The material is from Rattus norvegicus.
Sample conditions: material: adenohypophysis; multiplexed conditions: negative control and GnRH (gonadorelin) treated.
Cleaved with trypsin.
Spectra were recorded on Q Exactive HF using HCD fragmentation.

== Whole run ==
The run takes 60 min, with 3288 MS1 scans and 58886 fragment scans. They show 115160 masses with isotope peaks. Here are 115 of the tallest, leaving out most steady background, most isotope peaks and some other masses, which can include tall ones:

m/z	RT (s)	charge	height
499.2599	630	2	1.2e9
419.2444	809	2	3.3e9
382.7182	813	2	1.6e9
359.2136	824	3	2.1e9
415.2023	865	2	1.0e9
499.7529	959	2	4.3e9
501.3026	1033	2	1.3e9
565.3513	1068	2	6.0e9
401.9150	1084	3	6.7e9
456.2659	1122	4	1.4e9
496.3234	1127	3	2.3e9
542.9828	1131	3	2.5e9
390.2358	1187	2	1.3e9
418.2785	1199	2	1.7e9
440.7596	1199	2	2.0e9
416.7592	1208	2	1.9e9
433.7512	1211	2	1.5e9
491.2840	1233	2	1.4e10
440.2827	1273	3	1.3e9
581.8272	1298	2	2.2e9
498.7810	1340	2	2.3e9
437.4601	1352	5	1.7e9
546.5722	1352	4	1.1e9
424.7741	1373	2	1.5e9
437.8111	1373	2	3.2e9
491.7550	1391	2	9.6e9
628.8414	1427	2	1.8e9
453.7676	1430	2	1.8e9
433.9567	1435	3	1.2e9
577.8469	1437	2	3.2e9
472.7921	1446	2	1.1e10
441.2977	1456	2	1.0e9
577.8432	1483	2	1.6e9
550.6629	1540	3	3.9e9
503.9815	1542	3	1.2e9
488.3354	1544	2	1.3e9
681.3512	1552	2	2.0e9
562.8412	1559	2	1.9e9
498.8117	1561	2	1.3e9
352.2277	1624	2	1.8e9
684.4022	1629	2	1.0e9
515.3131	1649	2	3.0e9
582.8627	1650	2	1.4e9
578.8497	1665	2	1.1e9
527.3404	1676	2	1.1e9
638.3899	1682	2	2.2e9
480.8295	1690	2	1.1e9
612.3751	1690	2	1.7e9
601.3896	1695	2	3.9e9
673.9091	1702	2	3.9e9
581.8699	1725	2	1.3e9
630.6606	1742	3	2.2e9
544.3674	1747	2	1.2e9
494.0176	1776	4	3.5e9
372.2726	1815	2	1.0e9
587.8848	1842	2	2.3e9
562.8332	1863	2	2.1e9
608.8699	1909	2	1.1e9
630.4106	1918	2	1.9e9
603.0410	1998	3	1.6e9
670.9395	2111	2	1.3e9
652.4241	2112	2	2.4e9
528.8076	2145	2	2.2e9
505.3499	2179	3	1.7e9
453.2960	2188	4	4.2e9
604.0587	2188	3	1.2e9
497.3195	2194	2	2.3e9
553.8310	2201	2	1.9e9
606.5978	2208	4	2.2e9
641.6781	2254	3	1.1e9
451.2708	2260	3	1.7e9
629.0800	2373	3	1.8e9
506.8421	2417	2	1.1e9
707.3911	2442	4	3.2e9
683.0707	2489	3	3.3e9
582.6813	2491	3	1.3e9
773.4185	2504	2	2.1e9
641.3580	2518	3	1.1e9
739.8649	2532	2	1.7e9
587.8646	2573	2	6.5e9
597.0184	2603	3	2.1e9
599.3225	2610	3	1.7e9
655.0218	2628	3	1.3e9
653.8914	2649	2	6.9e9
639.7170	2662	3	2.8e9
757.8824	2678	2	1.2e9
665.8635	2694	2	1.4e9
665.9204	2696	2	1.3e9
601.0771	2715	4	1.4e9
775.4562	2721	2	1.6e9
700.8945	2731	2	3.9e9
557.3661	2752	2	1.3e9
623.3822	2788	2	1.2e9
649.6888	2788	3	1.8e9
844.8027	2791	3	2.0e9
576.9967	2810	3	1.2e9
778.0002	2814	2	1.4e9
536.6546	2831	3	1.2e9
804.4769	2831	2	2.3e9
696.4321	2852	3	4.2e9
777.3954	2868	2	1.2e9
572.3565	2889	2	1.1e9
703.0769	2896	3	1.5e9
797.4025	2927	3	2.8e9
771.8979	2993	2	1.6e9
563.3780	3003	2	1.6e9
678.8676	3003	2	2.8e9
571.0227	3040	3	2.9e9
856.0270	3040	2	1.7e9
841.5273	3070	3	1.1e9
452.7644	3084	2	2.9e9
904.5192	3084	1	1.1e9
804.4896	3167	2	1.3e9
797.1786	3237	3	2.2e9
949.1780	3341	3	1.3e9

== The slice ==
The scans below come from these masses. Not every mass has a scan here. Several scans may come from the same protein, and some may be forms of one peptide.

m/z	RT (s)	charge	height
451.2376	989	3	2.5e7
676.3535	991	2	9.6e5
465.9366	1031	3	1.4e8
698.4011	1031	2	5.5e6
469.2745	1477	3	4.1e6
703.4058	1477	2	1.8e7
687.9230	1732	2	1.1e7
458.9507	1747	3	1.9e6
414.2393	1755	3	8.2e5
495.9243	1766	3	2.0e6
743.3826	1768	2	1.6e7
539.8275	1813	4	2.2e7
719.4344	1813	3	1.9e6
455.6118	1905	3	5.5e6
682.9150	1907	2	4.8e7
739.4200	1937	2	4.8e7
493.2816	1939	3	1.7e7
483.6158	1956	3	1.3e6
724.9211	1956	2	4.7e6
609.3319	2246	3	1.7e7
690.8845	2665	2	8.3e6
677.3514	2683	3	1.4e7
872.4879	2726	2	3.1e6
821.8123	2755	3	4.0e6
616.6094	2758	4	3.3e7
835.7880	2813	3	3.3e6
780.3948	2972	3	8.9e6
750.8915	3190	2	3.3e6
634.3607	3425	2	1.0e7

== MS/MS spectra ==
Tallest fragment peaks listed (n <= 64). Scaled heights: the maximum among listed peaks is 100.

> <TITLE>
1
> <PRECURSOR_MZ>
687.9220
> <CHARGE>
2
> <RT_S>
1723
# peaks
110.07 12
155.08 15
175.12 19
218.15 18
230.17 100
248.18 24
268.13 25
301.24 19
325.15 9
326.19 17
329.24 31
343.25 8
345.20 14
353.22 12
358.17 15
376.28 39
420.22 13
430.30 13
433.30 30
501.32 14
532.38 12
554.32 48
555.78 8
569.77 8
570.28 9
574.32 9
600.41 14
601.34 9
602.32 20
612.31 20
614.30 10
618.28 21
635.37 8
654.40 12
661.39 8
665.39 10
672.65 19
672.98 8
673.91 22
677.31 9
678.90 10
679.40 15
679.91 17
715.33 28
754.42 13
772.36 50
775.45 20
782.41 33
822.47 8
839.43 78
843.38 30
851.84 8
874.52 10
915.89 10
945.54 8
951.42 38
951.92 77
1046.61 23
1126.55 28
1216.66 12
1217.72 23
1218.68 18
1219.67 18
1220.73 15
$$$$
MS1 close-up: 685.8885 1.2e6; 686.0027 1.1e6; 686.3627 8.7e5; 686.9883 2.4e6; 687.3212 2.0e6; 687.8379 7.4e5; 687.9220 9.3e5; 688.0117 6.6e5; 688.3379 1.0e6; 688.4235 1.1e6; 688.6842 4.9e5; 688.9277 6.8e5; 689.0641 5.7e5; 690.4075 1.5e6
Top candidate: (+229.16)-VTAVNEVGK(+229.16)
Conf.: 0.99
Protein: Neural cell adhesion molecule L1-like protein (Chl1, M0RC17)
Fragment matches:
m/z 376.28: y1
m/z 433.30: y2
m/z 775.45: y5
m/z 874.52: y6
m/z 1046.61: y8
m/z 329.24: b1
m/z 501.32: b3
m/z 301.24: a1
m/z 230.17: cleaved tag

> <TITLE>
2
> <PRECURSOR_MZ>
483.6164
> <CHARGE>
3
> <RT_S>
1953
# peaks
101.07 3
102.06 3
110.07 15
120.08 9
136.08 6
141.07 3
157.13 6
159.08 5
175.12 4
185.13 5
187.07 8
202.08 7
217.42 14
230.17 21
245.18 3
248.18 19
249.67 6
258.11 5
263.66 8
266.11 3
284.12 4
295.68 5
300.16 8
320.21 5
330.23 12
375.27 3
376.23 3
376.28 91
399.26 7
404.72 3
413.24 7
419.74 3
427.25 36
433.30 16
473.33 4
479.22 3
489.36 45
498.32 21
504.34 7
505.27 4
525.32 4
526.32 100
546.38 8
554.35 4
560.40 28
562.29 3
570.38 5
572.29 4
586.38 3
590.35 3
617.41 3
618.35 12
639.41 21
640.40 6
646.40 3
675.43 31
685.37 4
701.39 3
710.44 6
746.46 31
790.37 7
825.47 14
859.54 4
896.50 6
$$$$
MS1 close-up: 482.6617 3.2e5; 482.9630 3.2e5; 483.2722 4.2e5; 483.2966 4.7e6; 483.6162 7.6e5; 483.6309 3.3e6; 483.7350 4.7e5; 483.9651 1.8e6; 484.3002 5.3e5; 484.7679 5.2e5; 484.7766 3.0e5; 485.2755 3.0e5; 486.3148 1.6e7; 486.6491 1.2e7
Top candidate: (+229.16)-C(+57.02)TANNLLGK(+229.16)
Conf.: 0.95
Protein: Neural cell adhesion molecule L1-like protein (Chl1, M0RC17)
Fragment matches:
m/z 376.28: y1
m/z 433.30: y2
m/z 546.38: y3
m/z 330.23: y4²⁺
m/z 562.29: b3
m/z 790.37: b5
m/z 230.17: cleaved tag

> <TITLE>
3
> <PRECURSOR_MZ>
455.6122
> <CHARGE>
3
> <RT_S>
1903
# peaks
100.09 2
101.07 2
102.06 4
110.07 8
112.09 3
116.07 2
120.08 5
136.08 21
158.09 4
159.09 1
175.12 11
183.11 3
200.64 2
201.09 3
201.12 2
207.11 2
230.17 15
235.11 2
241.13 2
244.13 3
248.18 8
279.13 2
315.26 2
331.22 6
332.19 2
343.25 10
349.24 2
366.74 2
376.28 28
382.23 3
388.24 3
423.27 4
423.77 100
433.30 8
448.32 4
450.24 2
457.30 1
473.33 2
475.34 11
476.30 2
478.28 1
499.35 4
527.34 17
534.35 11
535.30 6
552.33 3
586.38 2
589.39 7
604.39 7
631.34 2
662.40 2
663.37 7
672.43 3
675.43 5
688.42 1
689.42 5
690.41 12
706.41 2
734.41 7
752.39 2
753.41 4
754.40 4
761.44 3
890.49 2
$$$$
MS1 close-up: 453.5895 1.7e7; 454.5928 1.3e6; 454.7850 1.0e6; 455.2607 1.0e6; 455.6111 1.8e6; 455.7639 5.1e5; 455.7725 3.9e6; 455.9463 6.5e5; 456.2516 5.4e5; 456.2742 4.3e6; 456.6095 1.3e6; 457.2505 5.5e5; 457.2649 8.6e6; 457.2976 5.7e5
Top candidate: (+229.16)-TPVYAEVK(+229.16)
Conf.: 0.99
Protein: Protein argonaute-2 (Ago2, Q9QZ81)
Fragment matches:
m/z 376.28: y1
m/z 475.34: y2
m/z 604.39: y3
m/z 675.43: y4
m/z 331.22: b1
m/z 527.34: b3
m/z 690.41: b4
m/z 761.44: b5
m/z 890.49: b6
m/z 586.38: y3-H2O
m/z 499.35: a3
m/z 102.06: imm. E
m/z 136.08: imm. Y
m/z 230.17: cleaved tag

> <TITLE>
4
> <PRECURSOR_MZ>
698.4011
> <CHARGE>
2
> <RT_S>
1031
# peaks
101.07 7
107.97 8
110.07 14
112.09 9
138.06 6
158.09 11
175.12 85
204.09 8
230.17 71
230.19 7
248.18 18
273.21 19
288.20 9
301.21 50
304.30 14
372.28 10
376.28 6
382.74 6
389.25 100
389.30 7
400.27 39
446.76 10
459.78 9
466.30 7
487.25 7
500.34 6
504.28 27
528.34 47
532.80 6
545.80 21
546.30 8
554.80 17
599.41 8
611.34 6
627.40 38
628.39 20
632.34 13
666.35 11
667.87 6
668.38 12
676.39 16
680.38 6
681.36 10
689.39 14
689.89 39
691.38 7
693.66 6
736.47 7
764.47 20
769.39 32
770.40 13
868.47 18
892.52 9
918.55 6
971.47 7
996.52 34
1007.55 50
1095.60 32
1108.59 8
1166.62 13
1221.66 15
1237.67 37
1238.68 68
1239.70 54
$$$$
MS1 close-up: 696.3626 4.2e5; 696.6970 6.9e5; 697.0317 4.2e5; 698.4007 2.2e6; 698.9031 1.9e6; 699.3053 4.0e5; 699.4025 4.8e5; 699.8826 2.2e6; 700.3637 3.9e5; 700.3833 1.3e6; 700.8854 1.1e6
Top candidate: (+229.16)-AVQVHQDTLR
Conf.: 0.99
Protein: Protein argonaute-2 (Ago2, Q9QZ81)
Fragment matches:
m/z 175.12: y1
m/z 288.20: y2
m/z 389.25: y3
m/z 504.28: y4
m/z 632.34: y5
m/z 769.39: y6
m/z 868.47: y7
m/z 996.52: y8
m/z 1095.60: y9
m/z 301.21: b1
m/z 400.27: b2
m/z 528.34: b3
m/z 627.40: b4
m/z 764.47: b5
m/z 382.74: b5²⁺
m/z 892.52: b6
m/z 446.76: b6²⁺
m/z 1007.55: b7
m/z 1108.59: b8
m/z 554.80: b8²⁺
m/z 1221.66: b9
m/z 611.34: b9²⁺
m/z 158.09: y1-NH3
m/z 487.25: y4-NH3
m/z 545.80: b8-H2O²⁺
m/z 546.30: b8-NH3²⁺
m/z 273.21: a1
m/z 372.28: a2
m/z 500.34: a3
m/z 599.41: a4
m/z 736.47: a5
m/z 689.39: precursor-H2O²⁺
m/z 689.89: precursor-NH3²⁺
m/z 101.07: imm. Q
m/z 110.07: imm. H
m/z 112.09: imm. R-NH3
m/z 230.17: cleaved tag

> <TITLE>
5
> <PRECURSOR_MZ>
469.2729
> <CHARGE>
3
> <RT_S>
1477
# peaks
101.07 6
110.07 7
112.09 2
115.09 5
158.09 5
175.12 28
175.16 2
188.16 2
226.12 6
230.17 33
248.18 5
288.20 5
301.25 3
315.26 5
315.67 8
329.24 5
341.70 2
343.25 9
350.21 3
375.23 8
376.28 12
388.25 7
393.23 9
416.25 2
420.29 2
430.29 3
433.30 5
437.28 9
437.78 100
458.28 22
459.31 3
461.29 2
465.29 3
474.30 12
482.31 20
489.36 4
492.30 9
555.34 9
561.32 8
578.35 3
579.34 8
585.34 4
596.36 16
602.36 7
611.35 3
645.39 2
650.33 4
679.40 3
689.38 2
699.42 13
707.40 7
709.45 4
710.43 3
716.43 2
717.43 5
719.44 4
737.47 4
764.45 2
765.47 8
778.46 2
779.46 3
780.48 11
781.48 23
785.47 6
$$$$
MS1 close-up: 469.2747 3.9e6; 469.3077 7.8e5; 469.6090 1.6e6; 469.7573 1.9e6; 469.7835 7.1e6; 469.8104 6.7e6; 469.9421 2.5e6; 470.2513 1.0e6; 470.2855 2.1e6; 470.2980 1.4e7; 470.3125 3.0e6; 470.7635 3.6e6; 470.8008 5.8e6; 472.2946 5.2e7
Top candidate: (+229.16)-YVSQPQVVTR
Conf.: 0.99
Protein: Synaptogyrin-2 (Syngr2, O54980)
Fragment matches:
m/z 175.12: y1
m/z 375.23: y3
m/z 474.30: y4
m/z 602.36: y5
m/z 699.42: y6
m/z 350.21: y6²⁺
m/z 393.23: b1
m/z 492.30: b2
m/z 579.34: b3
m/z 707.40: b4
m/z 158.09: y1-NH3
m/z 585.34: y5-NH3
m/z 341.70: y6-NH3²⁺
m/z 561.32: b3-H2O
m/z 689.38: b4-H2O
m/z 679.40: a4
m/z 101.07: imm. Q
m/z 112.09: imm. R-NH3
m/z 230.17: cleaved tag

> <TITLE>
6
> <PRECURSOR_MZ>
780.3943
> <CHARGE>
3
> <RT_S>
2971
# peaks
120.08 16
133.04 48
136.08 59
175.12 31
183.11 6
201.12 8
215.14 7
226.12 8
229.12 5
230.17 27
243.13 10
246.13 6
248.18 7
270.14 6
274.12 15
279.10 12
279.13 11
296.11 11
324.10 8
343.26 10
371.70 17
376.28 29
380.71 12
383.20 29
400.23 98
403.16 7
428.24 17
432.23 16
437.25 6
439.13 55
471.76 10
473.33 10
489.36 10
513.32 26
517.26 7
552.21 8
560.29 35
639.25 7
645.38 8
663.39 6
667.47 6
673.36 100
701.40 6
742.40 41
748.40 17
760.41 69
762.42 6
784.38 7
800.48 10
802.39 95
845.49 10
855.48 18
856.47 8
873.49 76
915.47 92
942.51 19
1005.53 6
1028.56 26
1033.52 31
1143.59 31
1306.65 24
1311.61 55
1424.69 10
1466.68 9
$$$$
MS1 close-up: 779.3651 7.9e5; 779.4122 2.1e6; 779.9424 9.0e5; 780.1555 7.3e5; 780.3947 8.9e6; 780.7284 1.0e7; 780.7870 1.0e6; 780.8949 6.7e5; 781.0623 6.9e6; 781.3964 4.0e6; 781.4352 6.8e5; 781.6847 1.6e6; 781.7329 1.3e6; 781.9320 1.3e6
Top candidate: (+229.16)-SDQLSLC(+57.02)YDILEC(+57.02)LPQR
Conf.: 0.99
Protein: NBAS subunit of NRZ tethering complex (Nbas, F1M0U5)
Fragment matches:
m/z 175.12: y1
m/z 400.23: y3
m/z 513.32: y4
m/z 802.39: y6
m/z 915.47: y7
m/z 1028.56: y8
m/z 1143.59: y9
m/z 1306.65: y10
m/z 1466.68: y11
m/z 432.23: b2
m/z 560.29: b3
m/z 760.41: b5
m/z 873.49: b6
m/z 1033.52: b7
m/z 1311.61: b9
m/z 1424.69: b10
m/z 383.20: y3-NH3
m/z 784.38: y6-H2O
m/z 742.40: b5-H2O
m/z 855.48: b6-H2O
m/z 856.47: b6-NH3
m/z 845.49: a6
m/z 1005.53: a7
m/z 183.11: internal-LS-H2O
m/z 201.12: internal-LS
m/z 215.14: internal-LE-CO
m/z 226.12: internal-PQ
m/z 229.12: internal-DI
m/z 243.13: internal-LE
m/z 246.13: internal-LC(+57.02)-CO
m/z 274.12: internal-LC(+57.02)
m/z 279.10: internal-YD
m/z 296.11: internal-C(+57.02)Y-CO
m/z 324.10: internal-C(+57.02)Y
m/z 403.16: internal-LEC(+57.02)
m/z 439.13: internal-C(+57.02)YD
m/z 552.21: internal-LC(+57.02)YD
m/z 133.04: imm. C(cam)
m/z 136.08: imm. Y
m/z 230.17: cleaved tag

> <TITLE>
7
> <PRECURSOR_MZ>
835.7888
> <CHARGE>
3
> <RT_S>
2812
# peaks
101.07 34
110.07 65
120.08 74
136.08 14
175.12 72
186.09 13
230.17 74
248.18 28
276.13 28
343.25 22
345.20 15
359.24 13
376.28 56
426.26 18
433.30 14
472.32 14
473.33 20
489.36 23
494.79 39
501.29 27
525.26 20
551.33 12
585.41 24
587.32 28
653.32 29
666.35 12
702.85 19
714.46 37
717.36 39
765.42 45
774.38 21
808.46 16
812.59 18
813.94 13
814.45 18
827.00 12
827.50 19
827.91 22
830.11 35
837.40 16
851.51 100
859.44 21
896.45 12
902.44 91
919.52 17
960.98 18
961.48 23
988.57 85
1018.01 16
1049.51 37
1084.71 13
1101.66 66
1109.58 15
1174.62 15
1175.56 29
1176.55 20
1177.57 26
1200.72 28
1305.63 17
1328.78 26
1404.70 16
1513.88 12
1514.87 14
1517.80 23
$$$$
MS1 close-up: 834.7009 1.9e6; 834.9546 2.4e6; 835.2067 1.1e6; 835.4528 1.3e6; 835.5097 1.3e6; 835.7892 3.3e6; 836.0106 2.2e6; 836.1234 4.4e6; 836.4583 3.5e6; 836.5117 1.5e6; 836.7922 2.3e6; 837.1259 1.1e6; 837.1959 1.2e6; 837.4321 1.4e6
Top candidate: (+229.16)-DGVSEGQFQQVLHHELLAIR
Conf.: 0.99
Protein: Protein argonaute-2 (Ago2, Q9QZ81)
Fragment matches:
m/z 175.12: y1
m/z 359.24: y3
m/z 472.32: y4
m/z 585.41: y5
m/z 714.46: y6
m/z 851.51: y7
m/z 426.26: y7²⁺
m/z 988.57: y8
m/z 494.79: y8²⁺
m/z 1101.66: y9
m/z 551.33: y9²⁺
m/z 1200.72: y10
m/z 1328.78: y11
m/z 345.20: b1
m/z 501.29: b3
m/z 717.36: b5
m/z 774.38: b6
m/z 902.44: b7
m/z 1049.51: b8
m/z 1177.57: b9
m/z 1305.63: b10
m/z 1404.70: b11
m/z 896.45: b14²⁺
m/z 960.98: b15²⁺
m/z 1109.58: b18²⁺
m/z 830.11: precursor-NH3³⁺
m/z 186.09: internal-GQ
m/z 276.13: internal-QF
m/z 101.07: imm. Q
m/z 110.07: imm. H
m/z 120.08: imm. F
m/z 230.17: cleaved tag
m/z 961.48: b15²⁺ iso1

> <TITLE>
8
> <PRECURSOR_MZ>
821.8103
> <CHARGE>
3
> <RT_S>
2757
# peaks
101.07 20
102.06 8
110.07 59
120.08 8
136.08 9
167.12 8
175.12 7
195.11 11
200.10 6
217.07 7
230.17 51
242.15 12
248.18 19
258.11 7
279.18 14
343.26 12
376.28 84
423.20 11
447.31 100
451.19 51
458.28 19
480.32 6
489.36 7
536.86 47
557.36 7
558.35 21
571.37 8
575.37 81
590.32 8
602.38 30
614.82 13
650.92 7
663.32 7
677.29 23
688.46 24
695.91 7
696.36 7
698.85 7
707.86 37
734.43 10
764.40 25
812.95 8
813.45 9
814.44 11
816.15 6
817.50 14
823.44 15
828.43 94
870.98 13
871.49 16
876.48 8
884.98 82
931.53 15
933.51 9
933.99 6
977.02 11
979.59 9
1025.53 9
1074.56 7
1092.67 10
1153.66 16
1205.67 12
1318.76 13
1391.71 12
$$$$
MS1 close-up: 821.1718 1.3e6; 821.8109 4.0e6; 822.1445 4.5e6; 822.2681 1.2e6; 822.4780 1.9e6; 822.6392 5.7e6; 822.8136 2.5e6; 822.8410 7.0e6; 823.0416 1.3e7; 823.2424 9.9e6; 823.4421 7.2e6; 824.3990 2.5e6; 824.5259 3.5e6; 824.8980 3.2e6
Top candidate: (+229.16)-IDIYHYELDIK(+229.16)PEK(+229.16)
Conf.: 0.99
Protein: Protein argonaute-2 (Ago2, Q9QZ81)
Fragment matches:
m/z 376.28: y1
m/z 602.38: y3
m/z 480.32: y4²⁺
m/z 536.86: y5²⁺
m/z 650.92: y7²⁺
m/z 343.26: b1
m/z 458.28: b2
m/z 571.37: b3
m/z 734.43: b4
m/z 871.49: b5
m/z 1391.71: b9
m/z 696.36: b9²⁺
m/z 931.53: b11²⁺
m/z 102.06: imm. E
m/z 110.07: imm. H
m/z 136.08: imm. Y
m/z 230.17: cleaved tag

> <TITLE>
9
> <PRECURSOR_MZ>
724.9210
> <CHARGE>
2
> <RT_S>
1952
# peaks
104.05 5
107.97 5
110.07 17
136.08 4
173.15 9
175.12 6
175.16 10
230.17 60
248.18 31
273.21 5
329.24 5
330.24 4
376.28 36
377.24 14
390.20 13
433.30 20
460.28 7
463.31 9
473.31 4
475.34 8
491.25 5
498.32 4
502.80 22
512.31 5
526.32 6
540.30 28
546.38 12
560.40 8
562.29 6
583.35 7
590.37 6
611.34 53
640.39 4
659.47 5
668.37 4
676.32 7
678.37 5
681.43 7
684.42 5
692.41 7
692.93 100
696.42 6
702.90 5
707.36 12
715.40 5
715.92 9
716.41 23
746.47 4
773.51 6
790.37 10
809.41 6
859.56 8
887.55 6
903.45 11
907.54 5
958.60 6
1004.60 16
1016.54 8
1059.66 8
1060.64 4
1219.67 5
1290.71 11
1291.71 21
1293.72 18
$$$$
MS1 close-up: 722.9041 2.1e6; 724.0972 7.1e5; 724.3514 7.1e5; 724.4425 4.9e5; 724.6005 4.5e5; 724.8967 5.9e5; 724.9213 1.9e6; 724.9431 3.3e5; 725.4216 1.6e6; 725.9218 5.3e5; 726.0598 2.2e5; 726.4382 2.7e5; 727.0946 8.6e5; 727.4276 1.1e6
Same neutral mass as scan 2, in a different charge state and at about the same time. The peaks in common include scan 2's b3, b5, y1, y2, y3 and y4²⁺.
Top candidate: (+229.16)-C(+57.02)TANNLLGK(+229.16)
Conf.: 0.99
Protein: Neural cell adhesion molecule L1-like protein (Chl1, M0RC17)
Fragment matches:
m/z 376.28: y1
m/z 433.30: y2
m/z 546.38: y3
m/z 659.47: y4
m/z 330.24: y4²⁺
m/z 773.51: y5
m/z 887.55: y6
m/z 958.60: y7
m/z 1059.66: y8
m/z 390.20: b1
m/z 491.25: b2
m/z 562.29: b3
m/z 676.32: b4
m/z 790.37: b5
m/z 903.45: b6
m/z 1016.54: b7
m/z 715.92: precursor-H2O²⁺
m/z 716.41: precursor-NH3²⁺
m/z 230.17: cleaved tag

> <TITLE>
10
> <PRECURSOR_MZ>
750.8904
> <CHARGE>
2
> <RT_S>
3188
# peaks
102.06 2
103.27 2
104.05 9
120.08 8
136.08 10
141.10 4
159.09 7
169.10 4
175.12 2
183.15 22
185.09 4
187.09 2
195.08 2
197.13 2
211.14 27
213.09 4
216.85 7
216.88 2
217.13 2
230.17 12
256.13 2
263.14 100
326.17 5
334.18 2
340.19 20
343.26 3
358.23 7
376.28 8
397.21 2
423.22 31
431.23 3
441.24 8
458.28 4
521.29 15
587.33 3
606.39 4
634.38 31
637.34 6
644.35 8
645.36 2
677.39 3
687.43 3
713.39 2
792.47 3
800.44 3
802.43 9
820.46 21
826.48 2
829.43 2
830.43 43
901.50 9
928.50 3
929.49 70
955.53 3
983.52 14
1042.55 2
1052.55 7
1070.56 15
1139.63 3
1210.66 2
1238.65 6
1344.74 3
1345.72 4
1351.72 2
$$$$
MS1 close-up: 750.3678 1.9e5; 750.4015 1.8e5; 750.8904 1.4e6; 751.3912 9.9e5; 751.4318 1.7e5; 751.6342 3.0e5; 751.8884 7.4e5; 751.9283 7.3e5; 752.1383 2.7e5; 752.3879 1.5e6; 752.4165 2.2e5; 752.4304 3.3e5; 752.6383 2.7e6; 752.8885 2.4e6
Top candidate: (+229.16)-QYIWYSPAPF
Conf.: 0.99
Protein: NBAS subunit of NRZ tethering complex (Nbas, F1M0U5)
Fragment matches:
m/z 263.14: y2
m/z 334.18: y3
m/z 431.23: y4
m/z 358.23: b1
m/z 521.29: b2
m/z 634.38: b3
m/z 820.46: b4
m/z 983.52: b5
m/z 1070.56: b6
m/z 1238.65: b8
m/z 1052.55: b6-H2O
m/z 606.39: a3
m/z 955.53: a5
m/z 1042.55: a6
m/z 141.10: internal-PA-CO
m/z 169.10: internal-PA
m/z 185.09: internal-SP
m/z 256.13: internal-SPA
m/z 120.08: imm. F
m/z 136.08: imm. Y
m/z 159.09: imm. W
m/z 230.17: cleaved tag

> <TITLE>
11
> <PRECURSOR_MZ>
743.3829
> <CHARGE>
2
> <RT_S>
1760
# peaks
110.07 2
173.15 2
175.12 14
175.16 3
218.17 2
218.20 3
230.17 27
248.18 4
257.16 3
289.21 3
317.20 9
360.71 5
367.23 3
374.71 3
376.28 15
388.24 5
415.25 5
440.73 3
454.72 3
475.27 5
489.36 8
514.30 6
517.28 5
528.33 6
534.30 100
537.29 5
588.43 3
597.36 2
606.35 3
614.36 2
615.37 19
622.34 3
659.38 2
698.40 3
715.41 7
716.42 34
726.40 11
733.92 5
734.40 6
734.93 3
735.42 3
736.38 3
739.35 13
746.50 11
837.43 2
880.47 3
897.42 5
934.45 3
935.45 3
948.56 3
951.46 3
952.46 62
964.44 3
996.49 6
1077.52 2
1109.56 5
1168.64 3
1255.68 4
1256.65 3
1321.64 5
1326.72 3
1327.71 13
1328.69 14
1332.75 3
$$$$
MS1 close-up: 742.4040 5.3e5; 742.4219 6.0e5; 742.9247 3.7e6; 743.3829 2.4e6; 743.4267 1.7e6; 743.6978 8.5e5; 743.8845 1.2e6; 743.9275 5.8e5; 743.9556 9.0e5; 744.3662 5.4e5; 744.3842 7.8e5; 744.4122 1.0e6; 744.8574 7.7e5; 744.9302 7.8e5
Top candidate: (+229.16)-SASFNTDPYVR
Conf.: 0.99
Protein: Protein argonaute-2 (Ago2, Q9QZ81)
Fragment matches:
m/z 175.12: y1
m/z 534.30: y4
m/z 317.20: b1
m/z 388.24: b2
m/z 475.27: b3
m/z 622.34: b4
m/z 736.38: b5
m/z 837.43: b6
m/z 952.46: b7
m/z 257.16: y2-NH3
m/z 517.28: y4-NH3
m/z 934.45: b7-H2O
m/z 289.21: a1
m/z 230.17: cleaved tag

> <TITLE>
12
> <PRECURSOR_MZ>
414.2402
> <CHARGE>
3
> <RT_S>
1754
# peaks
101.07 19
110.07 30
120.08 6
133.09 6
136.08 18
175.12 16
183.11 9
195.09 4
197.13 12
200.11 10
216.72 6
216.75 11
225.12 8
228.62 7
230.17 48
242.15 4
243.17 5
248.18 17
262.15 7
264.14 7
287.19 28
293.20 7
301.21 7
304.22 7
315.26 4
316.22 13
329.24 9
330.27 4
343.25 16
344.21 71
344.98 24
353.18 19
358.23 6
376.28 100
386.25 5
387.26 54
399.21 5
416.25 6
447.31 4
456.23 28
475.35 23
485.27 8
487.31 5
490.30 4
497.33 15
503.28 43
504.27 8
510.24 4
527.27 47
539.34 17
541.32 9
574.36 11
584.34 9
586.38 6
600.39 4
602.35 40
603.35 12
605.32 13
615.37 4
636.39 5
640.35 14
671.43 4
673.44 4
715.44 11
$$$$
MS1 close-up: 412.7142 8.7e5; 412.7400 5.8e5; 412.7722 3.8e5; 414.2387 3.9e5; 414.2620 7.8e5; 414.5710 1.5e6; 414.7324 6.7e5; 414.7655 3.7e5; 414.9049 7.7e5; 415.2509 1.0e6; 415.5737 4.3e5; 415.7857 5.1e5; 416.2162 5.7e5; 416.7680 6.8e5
Top candidate: (+229.16)-RTNLQHSR
Conf.: 0.70
Protein: RCG45216 (rCG_45216, A6KLD7), if the peptide is right
Fragment matches:
m/z 175.12: y1
m/z 262.15: y2
m/z 399.21: y3
m/z 200.11: y3²⁺
m/z 527.27: y4
m/z 264.14: y4²⁺
m/z 640.35: y5
m/z 510.24: y4-NH3
m/z 584.34: b3-NH3
m/z 101.07: imm. Q
m/z 110.07: imm. H
m/z 230.17: cleaved tag

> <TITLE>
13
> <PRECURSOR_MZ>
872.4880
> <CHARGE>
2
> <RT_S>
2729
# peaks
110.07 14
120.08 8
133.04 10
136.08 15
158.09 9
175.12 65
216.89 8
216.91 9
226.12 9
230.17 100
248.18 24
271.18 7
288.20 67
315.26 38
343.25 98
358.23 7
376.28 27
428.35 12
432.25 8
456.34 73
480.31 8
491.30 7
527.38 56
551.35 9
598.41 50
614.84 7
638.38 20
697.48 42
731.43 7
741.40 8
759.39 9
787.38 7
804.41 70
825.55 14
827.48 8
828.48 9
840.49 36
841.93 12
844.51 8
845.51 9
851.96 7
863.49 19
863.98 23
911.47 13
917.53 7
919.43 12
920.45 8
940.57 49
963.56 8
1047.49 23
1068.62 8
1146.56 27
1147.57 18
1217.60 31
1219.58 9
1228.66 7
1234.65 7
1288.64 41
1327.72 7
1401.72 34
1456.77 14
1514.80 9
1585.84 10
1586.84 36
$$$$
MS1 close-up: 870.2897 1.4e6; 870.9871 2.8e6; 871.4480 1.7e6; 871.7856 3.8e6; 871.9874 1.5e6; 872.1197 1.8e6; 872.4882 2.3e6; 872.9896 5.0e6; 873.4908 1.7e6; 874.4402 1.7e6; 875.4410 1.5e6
Top candidate: (+229.16)-LLAAVQDQC(+57.02)VEIR
Conf.: 0.99
Protein: NBAS subunit of NRZ tethering complex (Nbas, F1M0U5)
Fragment matches:
m/z 175.12: y1
m/z 288.20: y2
m/z 804.41: y6
m/z 919.43: y7
m/z 1047.49: y8
m/z 1146.56: y9
m/z 1217.60: y10
m/z 1288.64: y11
m/z 1401.72: y12
m/z 343.25: b1
m/z 456.34: b2
m/z 527.38: b3
m/z 598.41: b4
m/z 697.48: b5
m/z 825.55: b6
m/z 940.57: b7
m/z 1068.62: b8
m/z 1228.66: b9
m/z 1327.72: b10
m/z 1456.77: b11
m/z 158.09: y1-NH3
m/z 271.18: y2-NH3
m/z 787.38: y6-NH3
m/z 315.26: a1
m/z 428.35: a2
m/z 863.49: precursor-H2O²⁺
m/z 863.98: precursor-NH3²⁺
m/z 133.04: imm. C(cam)
m/z 230.17: cleaved tag

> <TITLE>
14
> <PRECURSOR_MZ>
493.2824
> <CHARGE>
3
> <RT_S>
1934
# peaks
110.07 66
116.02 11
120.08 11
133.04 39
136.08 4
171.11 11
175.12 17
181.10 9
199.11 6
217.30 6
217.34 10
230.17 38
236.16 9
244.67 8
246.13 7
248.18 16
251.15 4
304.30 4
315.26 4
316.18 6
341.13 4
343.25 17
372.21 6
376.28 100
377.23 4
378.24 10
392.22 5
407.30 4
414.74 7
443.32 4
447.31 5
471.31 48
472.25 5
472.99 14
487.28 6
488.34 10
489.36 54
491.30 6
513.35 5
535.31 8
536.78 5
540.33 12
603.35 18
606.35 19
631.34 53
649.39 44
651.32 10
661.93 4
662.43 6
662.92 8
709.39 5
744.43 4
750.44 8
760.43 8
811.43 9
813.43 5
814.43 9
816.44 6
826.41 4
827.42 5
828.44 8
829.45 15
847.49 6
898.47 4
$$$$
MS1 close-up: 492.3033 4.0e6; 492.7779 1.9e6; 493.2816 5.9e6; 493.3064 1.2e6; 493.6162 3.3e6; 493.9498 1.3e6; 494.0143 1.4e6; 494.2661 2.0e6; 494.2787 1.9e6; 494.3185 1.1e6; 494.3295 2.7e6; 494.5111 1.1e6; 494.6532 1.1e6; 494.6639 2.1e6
Top candidate: (+229.16)-LQC(+57.02)PTC(+57.02)IK(+229.16)
Conf.: 0.99
Protein: Methionine aminopeptidase (Metap1, D3ZE72)
Fragment matches:
m/z 376.28: y1
m/z 489.36: y2
m/z 649.39: y3
m/z 750.44: y4
m/z 847.49: y5
m/z 343.25: b1
m/z 471.31: b2
m/z 631.34: b3
m/z 829.45: b5
m/z 811.43: b5-H2O
m/z 315.26: a1
m/z 443.32: a2
m/z 603.35: a3
m/z 487.28: precursor-H2O³⁺
m/z 171.11: internal-PT-CO
m/z 181.10: internal-PT-H2O
m/z 199.11: internal-PT
m/z 133.04: imm. C(cam)
m/z 230.17: cleaved tag

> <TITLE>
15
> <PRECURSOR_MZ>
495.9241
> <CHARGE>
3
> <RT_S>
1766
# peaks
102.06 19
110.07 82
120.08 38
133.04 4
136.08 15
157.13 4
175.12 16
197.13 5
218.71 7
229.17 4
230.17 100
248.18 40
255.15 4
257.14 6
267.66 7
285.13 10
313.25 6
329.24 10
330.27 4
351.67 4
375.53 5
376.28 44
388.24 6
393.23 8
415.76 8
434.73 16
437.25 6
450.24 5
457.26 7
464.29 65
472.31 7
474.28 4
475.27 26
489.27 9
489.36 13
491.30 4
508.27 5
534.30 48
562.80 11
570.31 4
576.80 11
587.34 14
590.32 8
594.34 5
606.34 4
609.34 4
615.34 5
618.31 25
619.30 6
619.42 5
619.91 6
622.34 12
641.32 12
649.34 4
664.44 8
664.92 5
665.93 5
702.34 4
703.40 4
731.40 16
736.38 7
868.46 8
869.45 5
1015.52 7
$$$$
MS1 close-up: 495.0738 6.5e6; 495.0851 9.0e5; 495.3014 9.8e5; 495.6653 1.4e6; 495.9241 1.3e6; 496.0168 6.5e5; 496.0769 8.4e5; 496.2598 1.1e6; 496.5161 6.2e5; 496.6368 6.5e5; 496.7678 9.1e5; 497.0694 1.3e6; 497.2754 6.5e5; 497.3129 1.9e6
The same neutral mass as scan 11, in a different charge state and at about the same time. Recurring here: that scan's b2, b3, b4, b5, y1 and y4.
Top candidate: (+229.16)-SASFNTDPYVR
Conf.: 0.99
Protein: Protein argonaute-2 (Ago2, Q9QZ81)
Fragment matches:
m/z 175.12: y1
m/z 437.25: y3
m/z 534.30: y4
m/z 267.66: y4²⁺
m/z 649.34: y5
m/z 388.24: b2
m/z 475.27: b3
m/z 622.34: b4
m/z 736.38: b5
m/z 457.26: b3-H2O
m/z 594.34: a4
m/z 120.08: imm. F
m/z 136.08: imm. Y
m/z 230.17: cleaved tag

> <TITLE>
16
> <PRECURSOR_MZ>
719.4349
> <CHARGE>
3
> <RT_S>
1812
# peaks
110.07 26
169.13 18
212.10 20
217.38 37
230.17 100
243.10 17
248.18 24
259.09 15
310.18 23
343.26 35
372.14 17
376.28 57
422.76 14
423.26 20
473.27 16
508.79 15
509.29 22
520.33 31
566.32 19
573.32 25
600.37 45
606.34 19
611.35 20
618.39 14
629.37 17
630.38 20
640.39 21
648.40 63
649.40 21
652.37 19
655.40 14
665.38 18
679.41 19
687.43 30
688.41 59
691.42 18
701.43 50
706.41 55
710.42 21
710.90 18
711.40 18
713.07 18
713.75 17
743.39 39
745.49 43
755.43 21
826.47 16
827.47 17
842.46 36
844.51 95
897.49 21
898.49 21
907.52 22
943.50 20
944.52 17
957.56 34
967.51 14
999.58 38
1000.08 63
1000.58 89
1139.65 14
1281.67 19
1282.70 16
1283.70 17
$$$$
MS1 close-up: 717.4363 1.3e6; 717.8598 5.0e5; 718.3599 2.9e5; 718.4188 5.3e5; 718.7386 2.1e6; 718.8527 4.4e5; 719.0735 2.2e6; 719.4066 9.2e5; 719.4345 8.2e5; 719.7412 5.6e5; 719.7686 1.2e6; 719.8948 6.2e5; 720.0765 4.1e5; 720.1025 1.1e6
Top candidate: (+229.16)-IFQHSK(+229.16)PDLQQK(+229.16)
Conf.: 0.99
Protein: NBAS subunit of NRZ tethering complex (Nbas, F1M0U5)
Fragment matches:
m/z 376.28: y1
m/z 745.49: y4
m/z 957.56: y6
m/z 701.43: y8²⁺
m/z 907.52: y11²⁺
m/z 343.26: b1
m/z 618.39: b3
m/z 755.43: b4
m/z 842.46: b5
m/z 600.37: b6²⁺
m/z 706.41: b8²⁺
m/z 649.40: y7-NH3²⁺
m/z 640.39: b7-NH3²⁺
m/z 713.75: precursor-NH3³⁺
m/z 679.41: internal-HSK(+229.16)P
m/z 710.42: internal-QHSK(+229.16)
m/z 110.07: imm. H
m/z 230.17: cleaved tag

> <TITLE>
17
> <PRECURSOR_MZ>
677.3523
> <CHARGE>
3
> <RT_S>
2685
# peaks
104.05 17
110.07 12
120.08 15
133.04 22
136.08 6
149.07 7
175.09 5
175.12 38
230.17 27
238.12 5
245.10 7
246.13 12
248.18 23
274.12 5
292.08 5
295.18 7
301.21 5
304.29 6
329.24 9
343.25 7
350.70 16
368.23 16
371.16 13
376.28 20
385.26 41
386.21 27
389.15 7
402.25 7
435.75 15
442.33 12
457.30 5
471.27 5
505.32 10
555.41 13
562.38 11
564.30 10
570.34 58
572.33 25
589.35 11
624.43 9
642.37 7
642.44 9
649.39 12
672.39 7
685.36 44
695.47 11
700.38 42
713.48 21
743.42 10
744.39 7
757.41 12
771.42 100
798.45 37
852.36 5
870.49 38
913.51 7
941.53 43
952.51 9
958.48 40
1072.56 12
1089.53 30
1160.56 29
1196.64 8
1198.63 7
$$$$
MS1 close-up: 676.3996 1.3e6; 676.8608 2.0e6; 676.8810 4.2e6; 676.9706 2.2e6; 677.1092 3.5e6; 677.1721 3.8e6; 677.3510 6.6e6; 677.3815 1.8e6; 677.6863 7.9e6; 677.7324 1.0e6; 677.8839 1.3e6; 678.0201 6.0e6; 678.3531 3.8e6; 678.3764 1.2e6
Top candidate: (+229.16)-LNDQAVAMC(+57.02)LDGQPLR
Conf.: 0.99
Protein: NBAS subunit of NRZ tethering complex (Nbas, F1M0U5)
Fragment matches:
m/z 175.12: y1
m/z 385.26: y3
m/z 570.34: y5
m/z 685.36: y6
m/z 798.45: y7
m/z 958.48: y8
m/z 1089.53: y9
m/z 1160.56: y10
m/z 343.25: b1
m/z 457.30: b2
m/z 572.33: b3
m/z 700.38: b4
m/z 771.42: b5
m/z 870.49: b6
m/z 941.53: b7
m/z 368.23: y3-NH3
m/z 672.39: a4
m/z 246.13: internal-C(+57.02)L-CO
m/z 274.12: internal-C(+57.02)L
m/z 292.08: internal-MC(+57.02)
m/z 389.15: internal-C(+57.02)LD
m/z 104.05: imm. M
m/z 133.04: imm. C(cam)
m/z 230.17: cleaved tag

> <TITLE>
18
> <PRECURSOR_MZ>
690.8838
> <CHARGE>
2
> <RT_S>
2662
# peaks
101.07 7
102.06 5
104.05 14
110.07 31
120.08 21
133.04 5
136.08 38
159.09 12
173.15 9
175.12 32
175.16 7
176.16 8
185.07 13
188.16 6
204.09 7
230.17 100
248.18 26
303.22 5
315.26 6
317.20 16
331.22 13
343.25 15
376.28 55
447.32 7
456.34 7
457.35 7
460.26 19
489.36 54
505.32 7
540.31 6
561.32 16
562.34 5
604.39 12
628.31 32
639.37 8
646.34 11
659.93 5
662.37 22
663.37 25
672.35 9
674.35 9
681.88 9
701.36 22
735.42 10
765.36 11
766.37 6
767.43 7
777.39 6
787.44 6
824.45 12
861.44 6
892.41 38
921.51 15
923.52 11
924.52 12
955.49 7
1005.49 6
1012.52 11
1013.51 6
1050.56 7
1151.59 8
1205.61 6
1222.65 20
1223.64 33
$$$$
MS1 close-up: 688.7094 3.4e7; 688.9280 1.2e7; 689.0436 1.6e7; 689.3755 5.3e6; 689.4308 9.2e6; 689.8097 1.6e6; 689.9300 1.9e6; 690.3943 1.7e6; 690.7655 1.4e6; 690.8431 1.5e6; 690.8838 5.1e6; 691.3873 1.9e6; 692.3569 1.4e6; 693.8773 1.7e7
Top candidate: (+229.16)-TEWMDLK(+229.16)
Conf.: 0.99
Protein: La-related protein 7 (Larp7, Q5XI01)
Fragment matches:
m/z 376.28: y1
m/z 489.36: y2
m/z 604.39: y3
m/z 735.42: y4
m/z 921.51: y5
m/z 1050.56: y6
m/z 331.22: b1
m/z 460.26: b2
m/z 646.34: b3
m/z 777.39: b4
m/z 892.41: b5
m/z 1005.49: b6
m/z 303.22: a1
m/z 681.88: precursor-H2O²⁺
m/z 102.06: imm. E
m/z 104.05: imm. M
m/z 159.09: imm. W
m/z 230.17: cleaved tag

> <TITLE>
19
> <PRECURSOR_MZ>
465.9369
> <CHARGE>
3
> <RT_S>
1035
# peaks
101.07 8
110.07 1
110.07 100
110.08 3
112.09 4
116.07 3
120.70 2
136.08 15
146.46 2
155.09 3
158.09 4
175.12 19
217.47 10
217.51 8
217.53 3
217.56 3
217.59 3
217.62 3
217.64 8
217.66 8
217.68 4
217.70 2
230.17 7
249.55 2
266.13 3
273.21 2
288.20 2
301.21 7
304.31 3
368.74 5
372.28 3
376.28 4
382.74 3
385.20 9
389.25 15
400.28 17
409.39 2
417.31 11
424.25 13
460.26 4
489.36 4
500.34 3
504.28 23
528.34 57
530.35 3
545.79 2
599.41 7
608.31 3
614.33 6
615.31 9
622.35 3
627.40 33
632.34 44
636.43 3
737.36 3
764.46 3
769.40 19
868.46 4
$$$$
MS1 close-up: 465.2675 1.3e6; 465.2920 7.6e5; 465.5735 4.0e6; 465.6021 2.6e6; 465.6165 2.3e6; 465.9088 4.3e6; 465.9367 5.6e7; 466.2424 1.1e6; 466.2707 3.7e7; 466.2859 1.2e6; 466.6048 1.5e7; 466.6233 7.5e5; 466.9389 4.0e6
Same neutral mass as scan 4, at another charge and at about the same time. Shared peaks include scan 4's b5²⁺, y1, y2, y3, y4, y5, y6 and y7.
Top candidate: (+229.16)-AVQVHQDTLR
Conf.: 0.99
Protein: Protein argonaute-2 (Ago2, Q9QZ81)
Fragment matches:
m/z 175.12: y1
m/z 288.20: y2
m/z 389.25: y3
m/z 504.28: y4
m/z 632.34: y5
m/z 769.40: y6
m/z 385.20: y6²⁺
m/z 868.46: y7
m/z 301.21: b1
m/z 400.28: b2
m/z 528.34: b3
m/z 627.40: b4
m/z 764.46: b5
m/z 382.74: b5²⁺
m/z 158.09: y1-NH3
m/z 614.33: y5-H2O
m/z 615.31: y5-NH3
m/z 545.79: b8-H2O²⁺
m/z 273.21: a1
m/z 372.28: a2
m/z 500.34: a3
m/z 599.41: a4
m/z 460.26: precursor-NH3³⁺
m/z 266.13: internal-HQ
m/z 101.07: imm. Q
m/z 110.07: imm. H
m/z 112.09: imm. R-NH3
m/z 230.17: cleaved tag

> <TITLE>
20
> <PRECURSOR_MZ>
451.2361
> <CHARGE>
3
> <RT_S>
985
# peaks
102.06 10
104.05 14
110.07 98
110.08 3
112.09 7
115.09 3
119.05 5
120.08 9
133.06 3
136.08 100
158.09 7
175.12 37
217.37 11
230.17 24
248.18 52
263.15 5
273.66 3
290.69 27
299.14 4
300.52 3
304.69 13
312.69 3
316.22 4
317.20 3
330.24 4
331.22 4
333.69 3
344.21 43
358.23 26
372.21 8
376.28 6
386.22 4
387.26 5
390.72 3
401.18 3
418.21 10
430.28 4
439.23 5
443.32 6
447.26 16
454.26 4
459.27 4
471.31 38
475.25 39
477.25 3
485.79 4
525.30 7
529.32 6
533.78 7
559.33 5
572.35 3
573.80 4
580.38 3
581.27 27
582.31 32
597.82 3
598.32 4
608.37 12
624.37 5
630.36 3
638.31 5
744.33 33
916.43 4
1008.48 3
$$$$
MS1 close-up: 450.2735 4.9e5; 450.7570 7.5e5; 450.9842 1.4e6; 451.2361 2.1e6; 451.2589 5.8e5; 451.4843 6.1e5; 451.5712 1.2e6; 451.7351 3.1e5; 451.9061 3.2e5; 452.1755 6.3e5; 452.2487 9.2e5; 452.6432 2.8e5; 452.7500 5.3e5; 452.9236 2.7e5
Top candidate: (+229.16)-QLHYYNER
Conf.: 0.99
Protein: NBAS subunit of NRZ tethering complex (Nbas, F1M0U5)
Fragment matches:
m/z 175.12: y1
m/z 418.21: y3
m/z 581.27: y4
m/z 744.33: y5
m/z 358.23: b1
m/z 471.31: b2
m/z 608.37: b3
m/z 304.69: b3²⁺
m/z 386.22: b4²⁺
m/z 158.09: y1-NH3
m/z 401.18: y3-NH3
m/z 330.24: a1
m/z 443.32: a2
m/z 580.38: a3
m/z 102.06: imm. E
m/z 110.07: imm. H
m/z 112.09: imm. R-NH3
m/z 136.08: imm. Y
m/z 230.17: cleaved tag

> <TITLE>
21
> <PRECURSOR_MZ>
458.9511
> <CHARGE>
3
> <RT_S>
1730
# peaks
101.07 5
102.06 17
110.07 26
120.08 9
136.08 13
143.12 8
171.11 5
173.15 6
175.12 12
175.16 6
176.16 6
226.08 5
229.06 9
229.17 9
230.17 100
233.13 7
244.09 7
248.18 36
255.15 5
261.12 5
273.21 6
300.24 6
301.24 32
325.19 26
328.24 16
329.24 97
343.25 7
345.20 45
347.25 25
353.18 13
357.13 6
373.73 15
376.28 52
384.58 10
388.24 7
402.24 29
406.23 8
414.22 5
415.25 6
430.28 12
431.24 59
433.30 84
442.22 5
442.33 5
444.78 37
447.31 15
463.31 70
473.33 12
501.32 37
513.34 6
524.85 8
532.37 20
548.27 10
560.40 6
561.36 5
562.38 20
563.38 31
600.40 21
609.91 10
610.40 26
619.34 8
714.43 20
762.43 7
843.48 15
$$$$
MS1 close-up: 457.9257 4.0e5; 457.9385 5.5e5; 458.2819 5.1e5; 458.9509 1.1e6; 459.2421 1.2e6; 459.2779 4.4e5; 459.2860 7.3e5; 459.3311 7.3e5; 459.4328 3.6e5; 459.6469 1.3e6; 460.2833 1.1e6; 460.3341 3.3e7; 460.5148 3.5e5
Same neutral mass as scan 1, in a different charge state and at about the same time. The peaks in common include scan 1's b1, b3, y1 and y2.
Top candidate: (+229.16)-VTAVNEVGK(+229.16)
Conf.: 0.99
Protein: Neural cell adhesion molecule L1-like protein (Chl1, M0RC17)
Fragment matches:
m/z 376.28: y1
m/z 433.30: y2
m/z 532.37: y3
m/z 329.24: b1
m/z 501.32: b3
m/z 600.40: b4
m/z 714.43: b5
m/z 843.48: b6
m/z 301.24: a1
m/z 473.33: a3
m/z 102.06: imm. E
m/z 230.17: cleaved tag

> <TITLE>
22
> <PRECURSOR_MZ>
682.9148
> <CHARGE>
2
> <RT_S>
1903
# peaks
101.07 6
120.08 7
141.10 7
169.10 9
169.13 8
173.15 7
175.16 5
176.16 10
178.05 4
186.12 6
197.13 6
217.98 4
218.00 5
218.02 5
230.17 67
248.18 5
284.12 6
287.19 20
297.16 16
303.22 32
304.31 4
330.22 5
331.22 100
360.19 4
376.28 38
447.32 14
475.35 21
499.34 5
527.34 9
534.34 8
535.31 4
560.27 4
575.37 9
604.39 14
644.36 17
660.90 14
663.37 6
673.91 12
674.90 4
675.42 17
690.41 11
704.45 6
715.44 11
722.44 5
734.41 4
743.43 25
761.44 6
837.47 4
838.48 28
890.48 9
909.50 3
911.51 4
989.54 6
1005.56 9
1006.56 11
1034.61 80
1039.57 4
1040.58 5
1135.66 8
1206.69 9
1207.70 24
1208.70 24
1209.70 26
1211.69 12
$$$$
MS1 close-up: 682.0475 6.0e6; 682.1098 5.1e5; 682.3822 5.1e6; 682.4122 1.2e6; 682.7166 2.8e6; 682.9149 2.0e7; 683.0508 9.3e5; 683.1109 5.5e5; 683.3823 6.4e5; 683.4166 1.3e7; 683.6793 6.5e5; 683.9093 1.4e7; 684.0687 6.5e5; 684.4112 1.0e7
The same neutral mass as scan 3, at another charge and at about the same time. Recurring here: that scan's b3, b4, b5, b6, y1, y2, y3 and y4.
Top candidate: (+229.16)-TPVYAEVK(+229.16)
Conf.: 0.99
Protein: Protein argonaute-2 (Ago2, Q9QZ81)
Fragment matches:
m/z 376.28: y1
m/z 475.35: y2
m/z 604.39: y3
m/z 675.42: y4
m/z 838.48: y5
m/z 1034.61: y7
m/z 331.22: b1
m/z 527.34: b3
m/z 690.41: b4
m/z 761.44: b5
m/z 890.48: b6
m/z 989.54: b7
m/z 743.43: b5-H2O
m/z 303.22: a1
m/z 499.34: a3
m/z 673.91: precursor-H2O²⁺
m/z 169.13: internal-PV-CO
m/z 197.13: internal-PV
m/z 360.19: internal-PVY
m/z 560.27: internal-PVYAE
m/z 230.17: cleaved tag
Looks chimeric with: (+229.16)-TQQGVPAQPADFQAK(+229.16), 3+, precursor 682.05. Ions: y2 447.32, y3 575.37, b4 644.36, y4 722.44, y5 837.47, b7 911.51, y7 1005.56, b8 1039.57

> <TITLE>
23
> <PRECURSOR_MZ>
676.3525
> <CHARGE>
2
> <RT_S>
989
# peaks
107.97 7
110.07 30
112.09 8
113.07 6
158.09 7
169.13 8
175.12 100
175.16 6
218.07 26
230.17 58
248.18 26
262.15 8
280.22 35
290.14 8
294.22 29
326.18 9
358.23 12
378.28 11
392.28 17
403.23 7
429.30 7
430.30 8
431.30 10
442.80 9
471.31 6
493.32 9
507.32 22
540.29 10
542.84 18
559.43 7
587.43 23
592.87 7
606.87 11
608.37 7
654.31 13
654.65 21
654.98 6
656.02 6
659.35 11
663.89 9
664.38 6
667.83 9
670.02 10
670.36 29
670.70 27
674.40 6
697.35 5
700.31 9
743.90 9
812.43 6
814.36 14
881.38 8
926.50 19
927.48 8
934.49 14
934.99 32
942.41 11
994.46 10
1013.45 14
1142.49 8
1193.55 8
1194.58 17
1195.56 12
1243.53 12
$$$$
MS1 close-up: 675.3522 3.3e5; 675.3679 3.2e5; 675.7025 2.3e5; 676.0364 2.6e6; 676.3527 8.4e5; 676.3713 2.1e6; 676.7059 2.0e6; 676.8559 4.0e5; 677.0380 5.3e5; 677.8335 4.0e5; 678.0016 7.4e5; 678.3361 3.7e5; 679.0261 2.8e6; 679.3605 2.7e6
The same neutral mass as scan 20, at another charge and at about the same time. Recurring here: that scan's b1, b2, b3 and y1.
Top candidate: (+229.16)-QLHYYNER
Conf.: 0.99
Protein: NBAS subunit of NRZ tethering complex (Nbas, F1M0U5)
Fragment matches:
m/z 175.12: y1
m/z 881.38: y6
m/z 994.46: y7
m/z 358.23: b1
m/z 471.31: b2
m/z 608.37: b3
m/z 934.49: b5
m/z 158.09: y1-NH3
m/z 667.83: precursor-NH3²⁺
m/z 110.07: imm. H
m/z 112.09: imm. R-NH3
m/z 230.17: cleaved tag
Looks chimeric with: (+229.16)-K(+229.16)PVTEAQNC(+57.02)HLDR, 3+, precursor 676.04. Ions: y2 290.14, y3 403.23, y4 540.29, y5 700.31, y6 814.36, y8 1013.45, y9 1142.49, y10 1243.53

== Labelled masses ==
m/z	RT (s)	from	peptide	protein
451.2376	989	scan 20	(+229.16)-QLHYYNER	Nbas
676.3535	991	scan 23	(+229.16)-QLHYYNER	Nbas
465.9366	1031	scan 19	(+229.16)-AVQVHQDTLR	Ago2
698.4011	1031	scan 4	(+229.16)-AVQVHQDTLR	Ago2
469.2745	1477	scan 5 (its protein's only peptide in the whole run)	(+229.16)-YVSQPQVVTR	Syngr2 (rests on one peptide)
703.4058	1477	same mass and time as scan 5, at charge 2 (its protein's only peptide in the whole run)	(+229.16)-YVSQPQVVTR	Syngr2 (rests on one peptide)
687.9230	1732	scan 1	(+229.16)-VTAVNEVGK(+229.16)	Chl1
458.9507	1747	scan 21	(+229.16)-VTAVNEVGK(+229.16)	Chl1
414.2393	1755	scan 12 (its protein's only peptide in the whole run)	(+229.16)-RTNLQHSR (uncertain)	RCG45216 (A6KLD7), if the peptide is right (rests on one peptide)
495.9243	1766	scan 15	(+229.16)-SASFNTDPYVR	Ago2
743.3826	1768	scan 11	(+229.16)-SASFNTDPYVR	Ago2
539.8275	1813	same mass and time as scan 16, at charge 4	(+229.16)-IFQHSK(+229.16)PDLQQK(+229.16)	Nbas
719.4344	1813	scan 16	(+229.16)-IFQHSK(+229.16)PDLQQK(+229.16)	Nbas
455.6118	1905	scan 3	(+229.16)-TPVYAEVK(+229.16)	Ago2
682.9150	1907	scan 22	(+229.16)-TPVYAEVK(+229.16)	Ago2
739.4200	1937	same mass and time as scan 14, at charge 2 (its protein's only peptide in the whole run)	(+229.16)-LQC(+57.02)PTC(+57.02)IK(+229.16)	Metap1 (rests on one peptide)
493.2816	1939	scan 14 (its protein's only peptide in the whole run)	(+229.16)-LQC(+57.02)PTC(+57.02)IK(+229.16)	Metap1 (rests on one peptide)
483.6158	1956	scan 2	(+229.16)-C(+57.02)TANNLLGK(+229.16)	Chl1
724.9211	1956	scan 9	(+229.16)-C(+57.02)TANNLLGK(+229.16)	Chl1
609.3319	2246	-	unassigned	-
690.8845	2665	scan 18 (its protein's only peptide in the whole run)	(+229.16)-TEWMDLK(+229.16)	Larp7 (rests on one peptide)
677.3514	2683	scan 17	(+229.16)-LNDQAVAMC(+57.02)LDGQPLR	Nbas
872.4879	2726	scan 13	(+229.16)-LLAAVQDQC(+57.02)VEIR	Nbas
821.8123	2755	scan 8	(+229.16)-IDIYHYELDIK(+229.16)PEK(+229.16)	Ago2
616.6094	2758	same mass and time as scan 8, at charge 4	(+229.16)-IDIYHYELDIK(+229.16)PEK(+229.16)	Ago2
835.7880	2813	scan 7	(+229.16)-DGVSEGQFQQVLHHELLAIR	Ago2
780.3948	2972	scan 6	(+229.16)-SDQLSLC(+57.02)YDILEC(+57.02)LPQR	Nbas
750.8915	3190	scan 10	(+229.16)-QYIWYSPAPF	Nbas
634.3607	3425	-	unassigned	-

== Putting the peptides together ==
- Scans 1, 2, 9 and 21: 2 peptides of Neural cell adhesion molecule L1-like protein (Chl1, M0RC17). These scans cover residues 325-333 and 701-709 of its 1224 residues.
- Scans 3, 4, 7, 8, 11, 15, 19 and 22: 5 peptides of Protein argonaute-2 (Ago2, Q9QZ81). These scans cover residues 53-66, 386-396, 527-534, 670-689 and 846-855 of its 860 residues.
- Scans 6, 10, 13, 16, 17, 20 and 23: 6 peptides of NBAS subunit of NRZ tethering complex (Nbas, F1M0U5). These scans cover residues 99-108, 134-146, 1006-1017, 1039-1055, 1653-1660 and 2023-2038 of its 2393 residues.